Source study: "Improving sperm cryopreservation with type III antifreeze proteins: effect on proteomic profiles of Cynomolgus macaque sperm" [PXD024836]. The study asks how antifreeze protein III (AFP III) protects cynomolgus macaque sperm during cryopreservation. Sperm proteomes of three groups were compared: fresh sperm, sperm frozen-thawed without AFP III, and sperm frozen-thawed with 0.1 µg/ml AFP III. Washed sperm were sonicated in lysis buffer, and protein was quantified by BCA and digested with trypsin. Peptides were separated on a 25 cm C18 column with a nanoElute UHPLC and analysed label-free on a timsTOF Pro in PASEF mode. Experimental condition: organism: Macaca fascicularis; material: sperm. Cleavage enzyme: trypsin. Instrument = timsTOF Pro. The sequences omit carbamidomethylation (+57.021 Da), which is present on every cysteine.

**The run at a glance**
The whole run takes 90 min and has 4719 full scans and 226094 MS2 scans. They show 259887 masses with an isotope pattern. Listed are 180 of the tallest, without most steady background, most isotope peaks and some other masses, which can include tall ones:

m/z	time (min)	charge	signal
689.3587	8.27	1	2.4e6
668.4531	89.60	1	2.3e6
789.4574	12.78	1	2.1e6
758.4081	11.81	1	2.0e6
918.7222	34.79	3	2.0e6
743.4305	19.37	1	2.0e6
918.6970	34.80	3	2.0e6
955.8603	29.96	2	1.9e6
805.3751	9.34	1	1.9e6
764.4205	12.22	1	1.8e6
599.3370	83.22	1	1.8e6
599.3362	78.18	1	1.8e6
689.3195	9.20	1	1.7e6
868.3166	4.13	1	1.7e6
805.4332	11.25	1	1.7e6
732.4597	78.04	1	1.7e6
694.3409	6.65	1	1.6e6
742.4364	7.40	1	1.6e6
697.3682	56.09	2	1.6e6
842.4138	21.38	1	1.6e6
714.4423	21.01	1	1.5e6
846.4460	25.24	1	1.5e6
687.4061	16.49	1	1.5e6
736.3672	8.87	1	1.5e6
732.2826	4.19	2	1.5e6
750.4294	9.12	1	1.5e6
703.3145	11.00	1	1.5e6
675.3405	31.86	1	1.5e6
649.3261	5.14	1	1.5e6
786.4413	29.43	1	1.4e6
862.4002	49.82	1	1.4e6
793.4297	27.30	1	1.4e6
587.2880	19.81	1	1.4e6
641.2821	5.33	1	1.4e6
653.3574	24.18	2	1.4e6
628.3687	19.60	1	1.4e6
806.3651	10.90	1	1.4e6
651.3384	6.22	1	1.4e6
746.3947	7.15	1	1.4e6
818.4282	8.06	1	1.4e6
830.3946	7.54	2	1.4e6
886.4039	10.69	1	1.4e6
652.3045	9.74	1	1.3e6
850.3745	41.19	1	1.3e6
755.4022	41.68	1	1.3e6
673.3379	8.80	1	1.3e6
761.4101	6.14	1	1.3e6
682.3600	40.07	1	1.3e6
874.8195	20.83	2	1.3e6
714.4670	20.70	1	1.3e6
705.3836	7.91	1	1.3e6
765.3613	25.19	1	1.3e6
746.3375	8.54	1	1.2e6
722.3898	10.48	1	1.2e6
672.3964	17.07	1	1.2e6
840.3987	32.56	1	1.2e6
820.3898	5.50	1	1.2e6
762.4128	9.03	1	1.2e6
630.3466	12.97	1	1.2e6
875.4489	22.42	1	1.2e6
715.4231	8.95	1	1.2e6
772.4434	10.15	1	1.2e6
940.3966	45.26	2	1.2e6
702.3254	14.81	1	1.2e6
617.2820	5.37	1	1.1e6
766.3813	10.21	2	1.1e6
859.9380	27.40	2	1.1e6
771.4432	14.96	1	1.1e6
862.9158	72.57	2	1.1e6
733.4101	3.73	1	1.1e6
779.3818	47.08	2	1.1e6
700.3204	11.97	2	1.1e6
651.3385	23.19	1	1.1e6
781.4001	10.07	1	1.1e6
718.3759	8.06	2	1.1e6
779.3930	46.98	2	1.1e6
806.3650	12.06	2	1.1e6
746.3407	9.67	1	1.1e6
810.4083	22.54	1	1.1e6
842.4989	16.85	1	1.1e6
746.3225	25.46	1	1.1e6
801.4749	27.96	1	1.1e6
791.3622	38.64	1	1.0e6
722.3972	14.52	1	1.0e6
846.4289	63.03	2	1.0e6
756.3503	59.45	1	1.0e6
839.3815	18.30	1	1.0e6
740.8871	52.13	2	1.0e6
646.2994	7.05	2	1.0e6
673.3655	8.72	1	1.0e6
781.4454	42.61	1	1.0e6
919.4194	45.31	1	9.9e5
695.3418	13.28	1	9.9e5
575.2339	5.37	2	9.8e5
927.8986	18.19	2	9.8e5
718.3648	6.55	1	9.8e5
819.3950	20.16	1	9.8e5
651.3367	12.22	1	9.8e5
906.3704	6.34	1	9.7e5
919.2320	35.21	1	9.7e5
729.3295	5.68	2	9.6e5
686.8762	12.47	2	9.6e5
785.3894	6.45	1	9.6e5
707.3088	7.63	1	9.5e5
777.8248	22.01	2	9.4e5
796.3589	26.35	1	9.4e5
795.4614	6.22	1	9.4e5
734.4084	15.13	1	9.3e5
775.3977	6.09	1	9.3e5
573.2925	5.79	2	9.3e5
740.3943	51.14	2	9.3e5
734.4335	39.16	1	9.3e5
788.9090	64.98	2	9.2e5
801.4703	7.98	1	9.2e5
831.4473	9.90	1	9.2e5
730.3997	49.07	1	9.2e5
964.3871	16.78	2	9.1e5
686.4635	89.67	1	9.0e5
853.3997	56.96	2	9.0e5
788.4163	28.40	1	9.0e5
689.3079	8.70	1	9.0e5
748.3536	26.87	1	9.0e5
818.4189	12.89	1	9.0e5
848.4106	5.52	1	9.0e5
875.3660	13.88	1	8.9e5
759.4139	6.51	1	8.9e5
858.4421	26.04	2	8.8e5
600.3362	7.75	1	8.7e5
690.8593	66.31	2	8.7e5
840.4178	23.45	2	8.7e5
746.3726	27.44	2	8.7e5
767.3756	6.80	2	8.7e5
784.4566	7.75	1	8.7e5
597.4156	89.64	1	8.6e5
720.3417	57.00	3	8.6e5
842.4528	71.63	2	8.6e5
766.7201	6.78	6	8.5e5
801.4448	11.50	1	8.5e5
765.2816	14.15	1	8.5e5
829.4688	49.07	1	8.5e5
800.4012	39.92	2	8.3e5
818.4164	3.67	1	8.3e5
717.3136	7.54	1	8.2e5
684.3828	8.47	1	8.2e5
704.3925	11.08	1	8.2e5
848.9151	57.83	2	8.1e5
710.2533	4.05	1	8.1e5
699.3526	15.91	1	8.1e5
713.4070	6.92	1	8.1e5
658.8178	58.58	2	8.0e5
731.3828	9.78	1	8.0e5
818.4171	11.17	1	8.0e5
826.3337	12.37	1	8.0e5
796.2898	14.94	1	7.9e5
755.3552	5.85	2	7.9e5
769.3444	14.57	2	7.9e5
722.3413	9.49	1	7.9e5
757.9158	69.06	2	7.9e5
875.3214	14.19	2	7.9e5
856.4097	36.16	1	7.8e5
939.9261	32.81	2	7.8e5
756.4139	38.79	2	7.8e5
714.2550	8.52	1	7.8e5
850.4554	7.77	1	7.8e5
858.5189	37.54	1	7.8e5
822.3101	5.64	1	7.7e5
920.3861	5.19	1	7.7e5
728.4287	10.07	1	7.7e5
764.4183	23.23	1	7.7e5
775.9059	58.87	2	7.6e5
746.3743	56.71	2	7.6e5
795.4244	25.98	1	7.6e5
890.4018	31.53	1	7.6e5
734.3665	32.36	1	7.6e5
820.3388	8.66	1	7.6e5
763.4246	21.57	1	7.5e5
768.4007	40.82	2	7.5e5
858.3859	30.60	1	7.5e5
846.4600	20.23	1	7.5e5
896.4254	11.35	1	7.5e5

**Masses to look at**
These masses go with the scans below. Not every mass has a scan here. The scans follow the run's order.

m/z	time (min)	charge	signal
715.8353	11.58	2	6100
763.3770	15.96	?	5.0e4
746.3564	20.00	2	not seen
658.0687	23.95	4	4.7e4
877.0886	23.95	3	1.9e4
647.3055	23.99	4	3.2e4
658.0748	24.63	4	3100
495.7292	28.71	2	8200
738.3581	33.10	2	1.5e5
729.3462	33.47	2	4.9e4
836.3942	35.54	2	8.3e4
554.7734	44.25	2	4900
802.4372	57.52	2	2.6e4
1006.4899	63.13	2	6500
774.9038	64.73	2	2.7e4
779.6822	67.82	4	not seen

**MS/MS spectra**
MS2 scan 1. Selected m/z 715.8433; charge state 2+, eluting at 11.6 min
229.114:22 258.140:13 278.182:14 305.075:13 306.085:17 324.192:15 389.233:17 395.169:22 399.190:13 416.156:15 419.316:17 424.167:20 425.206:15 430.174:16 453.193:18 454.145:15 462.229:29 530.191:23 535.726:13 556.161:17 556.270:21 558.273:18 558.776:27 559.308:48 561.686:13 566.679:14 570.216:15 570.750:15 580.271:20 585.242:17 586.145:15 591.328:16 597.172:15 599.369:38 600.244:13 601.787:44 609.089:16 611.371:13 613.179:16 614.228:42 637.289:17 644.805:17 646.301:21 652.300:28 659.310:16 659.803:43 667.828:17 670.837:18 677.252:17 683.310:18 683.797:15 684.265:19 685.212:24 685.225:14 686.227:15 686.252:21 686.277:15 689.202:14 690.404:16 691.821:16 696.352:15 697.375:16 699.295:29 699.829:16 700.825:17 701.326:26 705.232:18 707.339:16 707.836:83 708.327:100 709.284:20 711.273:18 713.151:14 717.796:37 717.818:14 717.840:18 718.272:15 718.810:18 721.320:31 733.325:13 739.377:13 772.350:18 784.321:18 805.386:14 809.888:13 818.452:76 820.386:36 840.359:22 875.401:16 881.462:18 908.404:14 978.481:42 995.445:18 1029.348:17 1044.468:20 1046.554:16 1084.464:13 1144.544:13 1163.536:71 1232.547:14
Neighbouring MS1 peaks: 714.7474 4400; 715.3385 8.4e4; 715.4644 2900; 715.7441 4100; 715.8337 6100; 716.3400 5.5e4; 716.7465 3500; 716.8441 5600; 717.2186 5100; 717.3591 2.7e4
Possible peptides:
#1 LDSHCAGVTETLK (90%)
Fragment ions: 591.33 [y5] | 690.40 [y6 +V] | 818.45 [y8 +AG] | 978.48 [y9 +C] | 558.27 [y10^2+ +H] | 601.79 [y11^2+ +S] | 659.31 [y12^2+ +D] | 229.11 [b2 +LD] | 684.27 [b6] | 840.36 [b8 +GV] | 535.73 [b10^2+ +TE] | 707.34 [precursor-NH3^2+]

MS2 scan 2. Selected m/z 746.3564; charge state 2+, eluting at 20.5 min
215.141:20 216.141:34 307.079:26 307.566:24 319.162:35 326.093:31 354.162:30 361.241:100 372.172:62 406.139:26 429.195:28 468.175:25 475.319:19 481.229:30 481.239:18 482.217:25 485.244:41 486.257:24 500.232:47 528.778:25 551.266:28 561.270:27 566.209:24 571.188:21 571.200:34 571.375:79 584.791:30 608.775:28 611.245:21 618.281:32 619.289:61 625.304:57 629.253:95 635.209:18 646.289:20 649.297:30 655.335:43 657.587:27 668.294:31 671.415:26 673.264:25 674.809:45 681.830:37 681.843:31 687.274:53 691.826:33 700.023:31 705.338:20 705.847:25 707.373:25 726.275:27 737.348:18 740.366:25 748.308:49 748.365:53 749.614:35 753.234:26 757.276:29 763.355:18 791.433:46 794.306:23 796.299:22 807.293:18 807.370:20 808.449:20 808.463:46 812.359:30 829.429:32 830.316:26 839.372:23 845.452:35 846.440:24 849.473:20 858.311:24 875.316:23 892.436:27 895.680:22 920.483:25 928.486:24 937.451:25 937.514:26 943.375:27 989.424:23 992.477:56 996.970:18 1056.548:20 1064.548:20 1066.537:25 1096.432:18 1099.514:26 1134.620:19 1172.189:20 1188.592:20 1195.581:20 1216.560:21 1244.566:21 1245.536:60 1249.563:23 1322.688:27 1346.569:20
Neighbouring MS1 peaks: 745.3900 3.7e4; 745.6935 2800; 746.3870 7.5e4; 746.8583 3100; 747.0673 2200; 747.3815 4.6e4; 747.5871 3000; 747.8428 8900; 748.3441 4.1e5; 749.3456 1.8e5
Possible peptides:
#1 ELEQM[Oxidation]CNPIITK (99%)
Fragment ions: 361.24 [y3 +ITK] | 571.38 [y5 +PI] | 845.45 [y7 +CN] | 992.48 [y8 +M[Oxidation]] | 1249.56 [y10 +EQ] | 625.30 [y10^2+] | 681.84 [y11^2+ +L] | 372.17 [b3 +ELE] | 500.23 [b4 +Q] | 807.29 [b6 +M[Oxidation]C] | 1244.57 [b10] | 928.49 [y8-CH4SO] | 1056.55 [y9-CH4SO] | 354.16 [b3-H2O] | 482.22 [b4-H2O] | 629.25 [b5-H2O] | 215.14 [a2] | 1216.56 [a10] | 737.35 [precursor-H2O^2+]

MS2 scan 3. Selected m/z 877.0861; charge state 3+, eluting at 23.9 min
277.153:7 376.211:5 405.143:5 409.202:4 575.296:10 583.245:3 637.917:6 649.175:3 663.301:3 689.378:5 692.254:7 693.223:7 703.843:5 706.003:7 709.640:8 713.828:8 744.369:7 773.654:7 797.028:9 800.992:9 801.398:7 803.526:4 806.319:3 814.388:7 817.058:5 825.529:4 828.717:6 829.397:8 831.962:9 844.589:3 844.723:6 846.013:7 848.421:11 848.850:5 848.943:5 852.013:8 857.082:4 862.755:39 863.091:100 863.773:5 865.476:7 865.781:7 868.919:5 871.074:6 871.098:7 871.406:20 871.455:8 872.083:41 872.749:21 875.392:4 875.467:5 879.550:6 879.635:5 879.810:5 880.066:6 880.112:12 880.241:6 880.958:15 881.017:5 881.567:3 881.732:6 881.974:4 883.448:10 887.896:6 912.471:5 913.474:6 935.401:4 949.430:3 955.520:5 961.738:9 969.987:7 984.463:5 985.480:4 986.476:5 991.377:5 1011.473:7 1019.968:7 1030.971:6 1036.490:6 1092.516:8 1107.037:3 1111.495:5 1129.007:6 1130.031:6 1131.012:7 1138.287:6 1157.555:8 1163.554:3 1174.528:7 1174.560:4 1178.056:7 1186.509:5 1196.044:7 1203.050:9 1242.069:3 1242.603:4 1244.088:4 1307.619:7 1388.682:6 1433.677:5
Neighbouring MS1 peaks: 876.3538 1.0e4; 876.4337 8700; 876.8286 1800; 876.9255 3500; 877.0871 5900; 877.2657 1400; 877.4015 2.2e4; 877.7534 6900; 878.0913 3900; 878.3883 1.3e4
Possible peptides: no reliable match

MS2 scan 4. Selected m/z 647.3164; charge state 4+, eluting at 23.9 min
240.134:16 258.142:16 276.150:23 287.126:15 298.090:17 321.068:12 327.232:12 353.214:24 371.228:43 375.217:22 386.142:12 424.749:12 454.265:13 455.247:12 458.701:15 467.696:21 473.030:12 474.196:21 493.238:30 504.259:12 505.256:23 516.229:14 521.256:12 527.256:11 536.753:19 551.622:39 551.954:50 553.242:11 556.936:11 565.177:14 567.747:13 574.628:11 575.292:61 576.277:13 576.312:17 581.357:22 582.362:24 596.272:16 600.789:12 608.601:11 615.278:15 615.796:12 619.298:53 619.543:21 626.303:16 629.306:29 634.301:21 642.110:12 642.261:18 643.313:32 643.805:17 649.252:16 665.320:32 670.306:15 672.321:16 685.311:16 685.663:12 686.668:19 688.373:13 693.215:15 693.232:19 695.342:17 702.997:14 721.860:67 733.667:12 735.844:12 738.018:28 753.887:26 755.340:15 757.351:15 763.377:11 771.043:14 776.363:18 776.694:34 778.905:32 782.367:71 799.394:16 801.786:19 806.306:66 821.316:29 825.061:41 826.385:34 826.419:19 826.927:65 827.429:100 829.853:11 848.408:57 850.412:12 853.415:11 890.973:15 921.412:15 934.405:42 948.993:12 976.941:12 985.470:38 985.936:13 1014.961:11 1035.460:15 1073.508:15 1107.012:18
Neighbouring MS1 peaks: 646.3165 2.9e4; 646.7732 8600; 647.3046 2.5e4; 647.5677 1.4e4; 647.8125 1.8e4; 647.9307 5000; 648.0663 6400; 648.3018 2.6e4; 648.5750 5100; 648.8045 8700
Possible peptides:
#1 LKECCDKPLLEKSHCIAEVEK (99%)
Fragment ions: 276.15 [y2 +EK] | 375.22 [y3 +V] | 504.26 [y4 +E] | 575.29 [y5 +A] | 688.37 [y6 +I] | 848.41 [y7 +C] | 985.47 [y8 +H] | 493.24 [y8^2+] | 536.75 [y9^2+ +S] | 600.79 [y10^2+ +K] | 665.32 [y11^2+ +E] | 721.86 [y12^2+ +L] | 826.93 [y14^2+ +PL] | 551.62 [y14^3+] | 890.97 [y15^2+ +K] | 782.37 [y19^3+] | 825.06 [y20^3+ +K] | 371.23 [b3 +LKE] | 806.31 [b6 +CCD] | 934.41 [b7 +K] | 467.70 [b7^2+] | 516.23 [b8^2+ +P] | 629.31 [b10^2+ +LL] | 738.02 [b18^3+] | 771.04 [b19^3+ +V] | 258.14 [y2-H2O] | 353.21 [b3-H2O] | 458.70 [b7-H2O^2+] | 685.31 [b11-NH3^2+] | 474.20 [internal CIAE] | 581.36 [internal PLLEK] | 551.95 [y14^3+ 13C] | 827.43 [y14^2+ 13C]

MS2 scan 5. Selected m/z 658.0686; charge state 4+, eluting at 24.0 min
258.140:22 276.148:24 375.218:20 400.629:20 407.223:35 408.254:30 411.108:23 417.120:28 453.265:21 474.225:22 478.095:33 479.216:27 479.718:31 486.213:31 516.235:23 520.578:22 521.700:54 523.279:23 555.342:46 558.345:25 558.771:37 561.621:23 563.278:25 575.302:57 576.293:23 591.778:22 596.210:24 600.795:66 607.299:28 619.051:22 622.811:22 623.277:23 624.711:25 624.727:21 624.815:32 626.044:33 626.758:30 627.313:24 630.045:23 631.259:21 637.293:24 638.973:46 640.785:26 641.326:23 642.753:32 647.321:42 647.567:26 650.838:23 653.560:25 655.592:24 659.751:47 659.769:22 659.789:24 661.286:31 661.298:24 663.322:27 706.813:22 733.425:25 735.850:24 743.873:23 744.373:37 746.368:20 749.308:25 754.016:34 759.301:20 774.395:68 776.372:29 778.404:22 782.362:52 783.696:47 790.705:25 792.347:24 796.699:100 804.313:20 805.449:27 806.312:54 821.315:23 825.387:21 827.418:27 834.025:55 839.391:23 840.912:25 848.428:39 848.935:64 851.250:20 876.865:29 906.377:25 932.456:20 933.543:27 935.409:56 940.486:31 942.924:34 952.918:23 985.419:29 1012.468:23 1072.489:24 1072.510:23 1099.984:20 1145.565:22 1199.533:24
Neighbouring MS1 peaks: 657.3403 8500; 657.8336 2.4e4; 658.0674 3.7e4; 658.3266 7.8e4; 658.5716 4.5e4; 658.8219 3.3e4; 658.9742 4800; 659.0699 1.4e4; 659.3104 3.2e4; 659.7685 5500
Possible peptides:
#1 LKECCDK[Carbamyl]PLLEKSHCIAEVEK (30%)
Fragment ions: 276.15 [y2 +EK] | 375.22 [y3 +V] | 575.30 [y5 +AE] | 848.43 [y7 +CI] | 1072.51 [y9 +SH] | 600.80 [y10^2+ +K] | 778.40 [y13^2+ +LLE] | 796.70 [y19^3+] | 839.39 [y20^3+ +K] | 806.31 [b6] | 258.14 [y2-H2O] | 706.81 [b11-NH3^2+] | 653.56 [precursor-H2O^4+]

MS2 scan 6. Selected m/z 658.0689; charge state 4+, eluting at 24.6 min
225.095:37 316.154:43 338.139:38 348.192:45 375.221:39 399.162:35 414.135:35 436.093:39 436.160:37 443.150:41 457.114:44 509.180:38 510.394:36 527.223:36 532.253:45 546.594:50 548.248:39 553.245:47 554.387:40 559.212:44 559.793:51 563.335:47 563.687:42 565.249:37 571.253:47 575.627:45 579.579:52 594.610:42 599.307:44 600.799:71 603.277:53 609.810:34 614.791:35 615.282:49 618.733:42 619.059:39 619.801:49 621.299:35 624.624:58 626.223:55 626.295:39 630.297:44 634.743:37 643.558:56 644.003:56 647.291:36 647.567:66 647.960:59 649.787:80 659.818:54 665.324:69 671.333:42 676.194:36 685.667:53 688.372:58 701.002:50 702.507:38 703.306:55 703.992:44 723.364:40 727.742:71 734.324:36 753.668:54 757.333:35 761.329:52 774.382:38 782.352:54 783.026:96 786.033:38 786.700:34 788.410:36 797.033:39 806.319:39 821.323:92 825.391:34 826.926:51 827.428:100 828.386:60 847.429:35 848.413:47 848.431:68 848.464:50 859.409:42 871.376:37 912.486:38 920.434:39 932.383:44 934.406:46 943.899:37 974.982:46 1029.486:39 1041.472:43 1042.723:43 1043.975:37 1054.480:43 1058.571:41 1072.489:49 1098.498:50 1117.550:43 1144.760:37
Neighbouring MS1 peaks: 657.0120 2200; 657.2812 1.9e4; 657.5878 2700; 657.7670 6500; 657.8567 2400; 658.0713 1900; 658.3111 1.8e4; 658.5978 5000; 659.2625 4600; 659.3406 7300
Possible peptides:
#1 LKECCDK[Carbamyl]PLLEKSHCIAEVEK (25%)
#2 LK[Carbamyl]ECCDKPLLEKSHCIAEVEK (5%)
The site of the modification is ambiguous.
Fragment ions (first sequence): 375.22 [y3 +VEK] | 688.37 [y6 +IAE] | 848.41 [y7 +C] | 1072.49 [y9 +SH] | 600.80 [y10^2+ +K] | 665.32 [y11^2+ +E] | 826.93 [y14^2+ +PLL] | 912.49 [y15^2+ +K[Carbamyl]] | 806.32 [b6] | 647.96 [b15^3+] | 685.67 [b16^3+ +I] | 828.39 [b20^3+] | 1054.48 [y9-H2O] | 827.43 [y14^2+ 13C]

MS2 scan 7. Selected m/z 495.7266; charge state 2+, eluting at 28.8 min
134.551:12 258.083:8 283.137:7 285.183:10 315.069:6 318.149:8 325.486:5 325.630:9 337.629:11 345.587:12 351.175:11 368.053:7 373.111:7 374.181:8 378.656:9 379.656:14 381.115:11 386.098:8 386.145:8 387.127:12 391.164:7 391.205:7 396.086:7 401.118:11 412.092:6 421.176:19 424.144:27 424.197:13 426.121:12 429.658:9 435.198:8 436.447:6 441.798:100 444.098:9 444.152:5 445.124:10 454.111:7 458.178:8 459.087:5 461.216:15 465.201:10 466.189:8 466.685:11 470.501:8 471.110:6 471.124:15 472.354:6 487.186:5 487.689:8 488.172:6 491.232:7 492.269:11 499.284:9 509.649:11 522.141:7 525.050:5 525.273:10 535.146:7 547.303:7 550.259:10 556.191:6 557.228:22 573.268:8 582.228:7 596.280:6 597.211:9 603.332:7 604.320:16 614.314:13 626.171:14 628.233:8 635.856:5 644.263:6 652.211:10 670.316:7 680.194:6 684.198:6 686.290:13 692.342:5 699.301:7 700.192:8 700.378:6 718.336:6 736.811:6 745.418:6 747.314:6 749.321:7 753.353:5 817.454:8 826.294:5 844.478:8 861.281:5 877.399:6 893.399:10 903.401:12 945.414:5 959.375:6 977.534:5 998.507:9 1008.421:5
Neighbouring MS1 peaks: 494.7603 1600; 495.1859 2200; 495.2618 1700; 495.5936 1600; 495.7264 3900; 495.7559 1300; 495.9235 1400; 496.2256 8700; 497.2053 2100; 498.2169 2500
Possible peptides:
#1 PECGLSAEK (60%)
Fragment ions: 547.30 [y5] | 604.32 [y6 +G] | 893.40 [y8 +EC] | 387.13 [b3 +PEC] | 444.15 [b4 +G] | 557.23 [b5 +L] | 644.26 [b6 +S] | 747.31 [y7-NH3]

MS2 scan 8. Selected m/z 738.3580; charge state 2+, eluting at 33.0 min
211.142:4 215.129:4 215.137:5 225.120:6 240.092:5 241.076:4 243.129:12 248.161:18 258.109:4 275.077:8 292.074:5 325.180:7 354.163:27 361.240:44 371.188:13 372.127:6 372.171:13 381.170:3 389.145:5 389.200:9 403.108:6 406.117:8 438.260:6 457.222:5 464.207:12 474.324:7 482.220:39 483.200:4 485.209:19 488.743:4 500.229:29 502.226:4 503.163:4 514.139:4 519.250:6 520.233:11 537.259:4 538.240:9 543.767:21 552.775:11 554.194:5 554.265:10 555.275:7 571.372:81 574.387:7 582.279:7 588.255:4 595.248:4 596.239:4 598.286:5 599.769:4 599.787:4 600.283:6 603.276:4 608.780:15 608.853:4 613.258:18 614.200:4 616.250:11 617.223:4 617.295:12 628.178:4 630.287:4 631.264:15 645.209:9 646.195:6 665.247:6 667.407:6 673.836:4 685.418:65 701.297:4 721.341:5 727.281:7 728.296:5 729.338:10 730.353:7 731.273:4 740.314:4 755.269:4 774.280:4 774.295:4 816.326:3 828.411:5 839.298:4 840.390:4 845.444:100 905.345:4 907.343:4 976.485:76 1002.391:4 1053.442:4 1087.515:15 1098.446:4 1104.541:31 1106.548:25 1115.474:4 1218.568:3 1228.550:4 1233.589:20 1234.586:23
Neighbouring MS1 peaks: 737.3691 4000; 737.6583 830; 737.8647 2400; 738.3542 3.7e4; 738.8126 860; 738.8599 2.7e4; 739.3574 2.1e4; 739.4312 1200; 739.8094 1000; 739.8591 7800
Relative to scan 2, the neutral mass is about 16.00 Da lighter. The peaks in common include that scan's b3, b4, y3, y5 and y7. Shifted by that mass, divided by the ion's charge: scan 2's b10 to 1228.55, y8 to 976.49, y10 to 1233.59, y10^2+ to 617.30, y11^2+ to 673.84.
Possible peptides:
#1 ELEQMCNPIITK (99%)
Fragment ions: 248.16 [y2 +TK] | 361.24 [y3 +I] | 474.32 [y4 +I] | 571.37 [y5 +P] | 685.42 [y6 +N] | 845.44 [y7 +C] | 976.49 [y8 +M] | 488.74 [y8^2+] | 1104.54 [y9 +Q] | 552.78 [y9^2+] | 1233.59 [y10 +E] | 617.30 [y10^2+] | 673.84 [y11^2+ +L] | 243.13 [b2 +EL] | 372.17 [b3 +E] | 500.23 [b4 +Q] | 631.26 [b5 +M] | 905.35 [b7 +CN] | 1002.39 [b8 +P] | 1115.47 [b9 +I] | 1228.55 [b10 +I] | 667.41 [y6-H2O] | 828.41 [y7-NH3] | 1087.52 [y9-NH3] | 543.77 [y9-H2O^2+] | 608.78 [y10-NH3^2+] | 225.12 [b2-H2O] | 354.16 [b3-H2O] | 482.22 [b4-H2O] | 483.20 [b4-NH3] | 613.26 [b5-H2O] | 774.28 [b6-NH3] | 1098.45 [b9-NH3] | 215.14 [a2] | 603.28 [a5] | 211.14 [internal PI] | 275.08 [internal CN] | 292.07 [internal MC] | 371.19 [internal LEQ] | 372.13 [internal CNP] | 389.15 [internal EQM] | 406.12 [internal MCN] | 485.21 [internal CNPI] | 502.23 [internal LEQM] | 1234.59 [y10 13C]

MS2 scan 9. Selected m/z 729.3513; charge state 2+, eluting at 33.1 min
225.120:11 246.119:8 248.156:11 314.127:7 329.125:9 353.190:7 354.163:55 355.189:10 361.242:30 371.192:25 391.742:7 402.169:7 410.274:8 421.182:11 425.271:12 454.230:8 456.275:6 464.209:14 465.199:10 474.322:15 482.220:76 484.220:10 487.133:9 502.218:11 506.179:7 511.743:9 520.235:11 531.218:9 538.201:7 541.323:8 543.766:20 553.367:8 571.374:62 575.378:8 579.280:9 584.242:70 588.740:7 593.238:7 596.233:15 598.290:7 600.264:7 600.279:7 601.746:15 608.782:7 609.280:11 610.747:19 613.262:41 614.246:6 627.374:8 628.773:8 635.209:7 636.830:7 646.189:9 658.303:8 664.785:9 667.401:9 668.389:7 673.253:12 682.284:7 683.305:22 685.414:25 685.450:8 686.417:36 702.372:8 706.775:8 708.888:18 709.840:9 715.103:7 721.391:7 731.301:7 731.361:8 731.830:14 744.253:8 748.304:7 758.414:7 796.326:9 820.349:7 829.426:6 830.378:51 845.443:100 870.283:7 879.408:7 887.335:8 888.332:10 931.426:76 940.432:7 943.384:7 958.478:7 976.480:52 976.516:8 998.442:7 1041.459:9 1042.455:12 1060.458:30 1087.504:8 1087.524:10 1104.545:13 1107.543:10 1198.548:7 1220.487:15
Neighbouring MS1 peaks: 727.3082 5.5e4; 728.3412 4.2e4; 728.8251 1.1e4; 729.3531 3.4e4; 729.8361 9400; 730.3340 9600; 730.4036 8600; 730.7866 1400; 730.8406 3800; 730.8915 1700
Relative to scan 8, the neutral mass is about 18.01 Da lighter. Shared peaks include scan 8's y2, y3, y4, y5, y6, y7, y8 and y9. Moved by the same mass: that scan's b2 to 225.12, b3 to 354.16, b4 to 482.22, b5 to 613.26, b7 to 887.34.
Possible peptides:
#1 [Glu->pyro-Glu]-ELEQMCNPIITK (75%)
Fragment ions: 248.16 [y2 +TK] | 361.24 [y3 +I] | 474.32 [y4 +I] | 571.37 [y5 +P] | 685.41 [y6 +N] | 845.44 [y7 +C] | 976.48 [y8 +M] | 1104.55 [y9 +Q] | 225.12 [b2 +[Glu->pyro-Glu]-EL] | 354.16 [b3 +E] | 482.22 [b4 +Q] | 613.26 [b5 +M] | 887.34 [b7 +CN] | 553.37 [y5-H2O] | 667.40 [y6-H2O] | 668.39 [y6-NH3] | 958.48 [y8-H2O] | 1087.52 [y9-NH3] | 543.77 [y9-H2O^2+] | 608.78 [y10-NH3^2+] | 464.21 [b4-H2O] | 465.20 [b4-NH3] | 596.23 [b5-NH3] | 425.27 [internal PIIT]

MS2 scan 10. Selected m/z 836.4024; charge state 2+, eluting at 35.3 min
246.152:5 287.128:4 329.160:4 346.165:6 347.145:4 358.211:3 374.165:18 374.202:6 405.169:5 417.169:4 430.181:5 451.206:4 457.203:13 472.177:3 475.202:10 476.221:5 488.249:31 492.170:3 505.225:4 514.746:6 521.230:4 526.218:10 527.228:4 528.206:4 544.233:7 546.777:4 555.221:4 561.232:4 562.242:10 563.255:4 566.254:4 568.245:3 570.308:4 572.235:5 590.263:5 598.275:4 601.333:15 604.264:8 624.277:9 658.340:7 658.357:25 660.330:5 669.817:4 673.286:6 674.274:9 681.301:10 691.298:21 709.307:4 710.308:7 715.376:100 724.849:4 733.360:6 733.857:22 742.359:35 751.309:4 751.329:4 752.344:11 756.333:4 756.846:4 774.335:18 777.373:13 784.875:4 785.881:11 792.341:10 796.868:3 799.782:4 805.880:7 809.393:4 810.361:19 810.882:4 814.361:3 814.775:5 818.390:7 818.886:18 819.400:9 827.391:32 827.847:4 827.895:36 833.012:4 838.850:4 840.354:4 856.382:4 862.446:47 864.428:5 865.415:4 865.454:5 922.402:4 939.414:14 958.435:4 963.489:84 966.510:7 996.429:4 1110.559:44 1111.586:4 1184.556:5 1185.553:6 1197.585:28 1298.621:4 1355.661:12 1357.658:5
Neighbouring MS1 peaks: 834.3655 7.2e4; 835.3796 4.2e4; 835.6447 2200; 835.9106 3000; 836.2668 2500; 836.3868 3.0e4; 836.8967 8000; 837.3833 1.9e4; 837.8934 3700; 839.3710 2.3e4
Possible peptides:
#1 TSQGTSFTFGGLNQAR (99%)
Fragment ions: 246.15 [y2 +AR] | 488.25 [y4 +NQ] | 601.33 [y5 +L] | 658.36 [y6 +G] | 715.38 [y7 +G] | 862.45 [y8 +F] | 963.49 [y9 +T] | 1110.56 [y10 +F] | 1197.59 [y11 +S] | 1298.62 [y12 +T] | 1355.66 [y13 +G] | 742.36 [y14^2+ +Q] | 785.88 [y15^2+ +S] | 374.17 [b4] | 475.20 [b5 +T] | 562.24 [b6 +S] | 709.31 [b7 +F] | 810.36 [b8 +T] | 1184.56 [b12] | 546.78 [y10-H2O^2+] | 669.82 [y13-NH3^2+] | 733.36 [y14-H2O^2+] | 733.86 [y14-NH3^2+] | 777.37 [y15-NH3^2+] | 457.20 [b5-H2O] | 544.23 [b6-H2O] | 691.30 [b7-H2O] | 792.34 [b8-H2O] | 939.41 [b9-H2O] | 996.43 [b10-H2O] | 827.39 [precursor-H2O^2+] | 827.90 [precursor-NH3^2+] | 1185.55 [b12 13C]

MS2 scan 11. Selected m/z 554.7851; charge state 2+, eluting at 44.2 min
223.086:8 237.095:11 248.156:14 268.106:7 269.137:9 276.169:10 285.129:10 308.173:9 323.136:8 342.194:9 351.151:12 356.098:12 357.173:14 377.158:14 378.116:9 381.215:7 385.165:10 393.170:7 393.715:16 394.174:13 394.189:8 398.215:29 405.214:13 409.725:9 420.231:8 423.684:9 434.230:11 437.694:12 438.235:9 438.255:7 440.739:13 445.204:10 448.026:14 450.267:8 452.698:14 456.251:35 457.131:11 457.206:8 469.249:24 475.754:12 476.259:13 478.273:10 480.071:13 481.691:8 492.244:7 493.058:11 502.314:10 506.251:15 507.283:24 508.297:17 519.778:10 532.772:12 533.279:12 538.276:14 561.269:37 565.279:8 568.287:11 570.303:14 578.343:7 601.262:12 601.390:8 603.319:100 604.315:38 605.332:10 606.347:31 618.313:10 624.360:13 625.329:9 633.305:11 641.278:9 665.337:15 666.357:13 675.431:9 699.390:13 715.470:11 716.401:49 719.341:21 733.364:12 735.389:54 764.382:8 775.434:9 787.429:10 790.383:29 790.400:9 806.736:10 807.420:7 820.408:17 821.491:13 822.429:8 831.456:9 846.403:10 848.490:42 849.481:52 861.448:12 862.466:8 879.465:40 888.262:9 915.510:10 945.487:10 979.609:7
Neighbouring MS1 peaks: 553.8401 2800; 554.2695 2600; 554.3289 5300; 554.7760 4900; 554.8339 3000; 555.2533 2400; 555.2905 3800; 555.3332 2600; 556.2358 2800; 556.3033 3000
Possible peptides:
#1 ASAYLFHATK (99%)
Fragment ions: 248.16 [y2 +TK] | 456.25 [y4 +HA] | 603.32 [y5 +F] | 716.40 [y6 +L] | 879.47 [y7 +Y] | 475.75 [y8^2+ +A] | 393.17 [b4] | 506.25 [b5 +L] | 790.38 [b7 +FH] | 438.24 [y4-H2O] | 699.39 [y6-NH3] | 861.45 [y7-H2O] | 398.22 [internal LFH] | 469.25 [internal LFHA] | 476.26 [y8^2+ 13C]

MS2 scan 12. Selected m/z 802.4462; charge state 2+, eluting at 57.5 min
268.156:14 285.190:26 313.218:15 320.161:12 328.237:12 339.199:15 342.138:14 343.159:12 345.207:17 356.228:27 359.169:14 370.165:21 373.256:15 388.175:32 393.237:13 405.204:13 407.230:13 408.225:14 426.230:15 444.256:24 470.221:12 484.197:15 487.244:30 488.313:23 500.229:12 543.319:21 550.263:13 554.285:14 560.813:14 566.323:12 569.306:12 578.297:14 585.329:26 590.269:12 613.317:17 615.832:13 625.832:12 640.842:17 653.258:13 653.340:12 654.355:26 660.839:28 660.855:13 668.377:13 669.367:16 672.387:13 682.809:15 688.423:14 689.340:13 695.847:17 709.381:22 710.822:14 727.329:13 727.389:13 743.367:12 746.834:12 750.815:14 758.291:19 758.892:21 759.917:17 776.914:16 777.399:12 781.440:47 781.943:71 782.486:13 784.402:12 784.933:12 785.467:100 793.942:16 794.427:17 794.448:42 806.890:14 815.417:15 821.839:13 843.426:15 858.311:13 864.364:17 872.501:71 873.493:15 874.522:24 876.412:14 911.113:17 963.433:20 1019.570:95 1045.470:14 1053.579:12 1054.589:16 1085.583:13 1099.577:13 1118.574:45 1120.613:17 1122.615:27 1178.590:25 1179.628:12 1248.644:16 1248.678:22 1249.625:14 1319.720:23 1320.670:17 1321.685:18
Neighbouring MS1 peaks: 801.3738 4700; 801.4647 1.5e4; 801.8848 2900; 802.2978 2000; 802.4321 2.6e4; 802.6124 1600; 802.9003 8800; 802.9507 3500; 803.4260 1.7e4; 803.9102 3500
Possible peptides:
#1 K[Carbamyl]LAQTFSPSIDILK (90%)
Fragment ions: 488.31 [y4] | 688.42 [y6 +SI] | 785.47 [y7 +P] | 393.24 [y7^2+] | 872.50 [y8 +S] | 1019.57 [y9 +F] | 1120.61 [y10 +T] | 560.81 [y10^2+] | 1248.68 [y11 +Q] | 1319.72 [y12 +A] | 285.19 [b2 +K[Carbamyl]L] | 356.23 [b3 +A] | 585.33 [b5 +QT] | 615.83 [y11-H2O^2+] | 339.20 [b3-NH3] | 1099.58 [b10-NH3] | 328.24 [a3] | 793.94 [precursor-NH3^2+]

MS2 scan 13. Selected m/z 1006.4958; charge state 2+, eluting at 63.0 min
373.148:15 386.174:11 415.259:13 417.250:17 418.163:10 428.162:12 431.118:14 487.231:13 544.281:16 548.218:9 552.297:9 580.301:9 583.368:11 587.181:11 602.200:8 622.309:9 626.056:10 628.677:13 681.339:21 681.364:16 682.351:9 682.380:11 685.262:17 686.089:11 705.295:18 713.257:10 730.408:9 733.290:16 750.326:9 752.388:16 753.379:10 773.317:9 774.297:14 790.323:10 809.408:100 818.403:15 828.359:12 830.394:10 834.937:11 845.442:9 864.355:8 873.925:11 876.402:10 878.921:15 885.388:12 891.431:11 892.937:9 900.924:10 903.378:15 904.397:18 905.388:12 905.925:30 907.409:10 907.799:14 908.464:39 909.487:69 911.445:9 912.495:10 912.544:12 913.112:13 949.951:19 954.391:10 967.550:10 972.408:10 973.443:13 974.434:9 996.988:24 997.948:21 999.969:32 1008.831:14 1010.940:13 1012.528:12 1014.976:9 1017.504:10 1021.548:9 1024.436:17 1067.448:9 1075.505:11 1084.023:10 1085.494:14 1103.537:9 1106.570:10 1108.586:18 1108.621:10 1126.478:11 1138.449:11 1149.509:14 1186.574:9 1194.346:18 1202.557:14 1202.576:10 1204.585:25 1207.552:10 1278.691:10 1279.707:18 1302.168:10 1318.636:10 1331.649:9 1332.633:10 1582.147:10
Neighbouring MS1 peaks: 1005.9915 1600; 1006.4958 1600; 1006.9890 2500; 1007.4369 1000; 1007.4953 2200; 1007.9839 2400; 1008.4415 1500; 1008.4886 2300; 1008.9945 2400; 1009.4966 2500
Possible peptides: unassigned

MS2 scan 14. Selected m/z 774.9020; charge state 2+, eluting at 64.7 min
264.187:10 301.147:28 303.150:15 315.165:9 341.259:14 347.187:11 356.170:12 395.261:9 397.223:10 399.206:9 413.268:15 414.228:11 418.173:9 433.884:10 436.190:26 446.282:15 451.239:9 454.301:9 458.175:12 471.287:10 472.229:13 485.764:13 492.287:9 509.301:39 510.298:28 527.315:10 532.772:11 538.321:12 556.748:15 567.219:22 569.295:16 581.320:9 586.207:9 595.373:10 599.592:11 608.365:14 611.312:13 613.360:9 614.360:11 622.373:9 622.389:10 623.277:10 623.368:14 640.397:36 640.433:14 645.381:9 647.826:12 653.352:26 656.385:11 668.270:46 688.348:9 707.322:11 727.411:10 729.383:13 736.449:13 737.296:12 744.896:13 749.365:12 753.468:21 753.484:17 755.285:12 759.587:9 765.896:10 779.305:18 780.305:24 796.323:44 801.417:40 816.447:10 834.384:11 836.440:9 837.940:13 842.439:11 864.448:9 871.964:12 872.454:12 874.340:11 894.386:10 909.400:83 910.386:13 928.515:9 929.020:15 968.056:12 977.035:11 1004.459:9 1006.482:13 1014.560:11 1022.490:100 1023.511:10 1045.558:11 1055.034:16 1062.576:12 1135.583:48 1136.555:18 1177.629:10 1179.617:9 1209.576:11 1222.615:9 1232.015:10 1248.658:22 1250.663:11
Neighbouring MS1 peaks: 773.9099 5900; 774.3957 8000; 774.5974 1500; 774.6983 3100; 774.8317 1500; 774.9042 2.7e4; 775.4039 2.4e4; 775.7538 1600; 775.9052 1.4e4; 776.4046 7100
Possible peptides:
#1 NSVLLLIQTMCEK (99%)
Fragment ions: 436.19 [y3 +CEK] | 567.22 [y4 +M] | 668.27 [y5 +T] | 796.32 [y6 +Q] | 909.40 [y7 +I] | 1022.49 [y8 +L] | 1135.58 [y9 +L] | 1248.66 [y10 +L] | 301.15 [b3 +NSV] | 414.23 [b4 +L] | 527.32 [b5 +L] | 640.40 [b6 +L] | 753.48 [b7 +I] | 418.17 [y3-H2O] | 779.31 [y6-NH3] | 509.30 [b5-H2O] | 622.39 [b6-H2O] | 623.37 [b6-NH3] | 736.45 [b7-NH3] | 765.90 [precursor-H2O^2+]

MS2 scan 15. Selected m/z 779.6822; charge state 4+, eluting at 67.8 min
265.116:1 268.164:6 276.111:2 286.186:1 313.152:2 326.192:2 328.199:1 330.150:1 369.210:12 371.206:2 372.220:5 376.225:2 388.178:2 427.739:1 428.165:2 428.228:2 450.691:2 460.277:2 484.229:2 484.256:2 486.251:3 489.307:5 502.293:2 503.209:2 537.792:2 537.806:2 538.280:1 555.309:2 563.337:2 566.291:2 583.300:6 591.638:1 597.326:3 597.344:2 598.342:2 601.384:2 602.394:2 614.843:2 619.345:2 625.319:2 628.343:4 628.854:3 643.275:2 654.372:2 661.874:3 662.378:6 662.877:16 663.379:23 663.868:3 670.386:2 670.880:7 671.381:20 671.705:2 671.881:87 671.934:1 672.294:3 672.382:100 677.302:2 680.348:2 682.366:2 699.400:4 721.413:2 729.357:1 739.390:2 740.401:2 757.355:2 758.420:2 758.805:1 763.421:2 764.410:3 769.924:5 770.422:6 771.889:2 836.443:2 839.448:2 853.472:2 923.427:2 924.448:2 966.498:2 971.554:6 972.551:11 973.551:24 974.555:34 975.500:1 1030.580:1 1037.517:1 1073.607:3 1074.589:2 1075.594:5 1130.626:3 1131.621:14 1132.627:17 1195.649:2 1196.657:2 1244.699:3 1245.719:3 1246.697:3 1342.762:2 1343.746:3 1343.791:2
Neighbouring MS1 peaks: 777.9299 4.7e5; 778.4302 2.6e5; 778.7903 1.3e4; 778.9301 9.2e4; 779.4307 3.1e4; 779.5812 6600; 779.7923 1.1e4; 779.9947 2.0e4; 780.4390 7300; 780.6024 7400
Possible peptides:
#1 VLLPVWEAEGLGLRVGAAGSPGTGSGPLRAAR via the M+1 peak (30%)
#2 DLEKPFLLPVEGVFSVPGRGTVVTGTLER via the M+3 peak (10%)
#3 NIRPAGPGDLGGLKPYDRLLQVNHVRTR via the M+3 peak (5%)
The evidence is split between these peptides.
Fragment ions (first sequence): 1030.58 [y23-H2O^2+] | 1130.63 [y25-H2O^2+] | 1195.65 [y26-NH3^2+] | 1246.70 [b12-H2O]

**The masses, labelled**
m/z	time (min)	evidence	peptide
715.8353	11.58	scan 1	LDSHCAGVTETLK
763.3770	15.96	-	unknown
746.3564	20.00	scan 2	ELEQM[Oxidation]CNPIITK
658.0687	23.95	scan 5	LKECCDK[Carbamyl]PLLEKSHCIAEVEK (only a guess)
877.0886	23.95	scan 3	unknown
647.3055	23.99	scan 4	LKECCDKPLLEKSHCIAEVEK
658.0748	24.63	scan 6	LKECCDK[Carbamyl]PLLEKSHCIAEVEK (only a guess)
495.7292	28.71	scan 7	PECGLSAEK (uncertain)
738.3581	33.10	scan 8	ELEQMCNPIITK
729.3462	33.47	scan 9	[Glu->pyro-Glu]-ELEQMCNPIITK (uncertain)
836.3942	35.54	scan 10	TSQGTSFTFGGLNQAR
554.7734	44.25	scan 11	ASAYLFHATK
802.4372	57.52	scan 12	K[Carbamyl]LAQTFSPSIDILK
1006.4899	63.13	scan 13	unknown
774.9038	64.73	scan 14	NSVLLLIQTMCEK
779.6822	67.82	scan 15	VLLPVWEAEGLGLRVGAAGSPGTGSGPLRAAR via the M+1 peak (only a guess)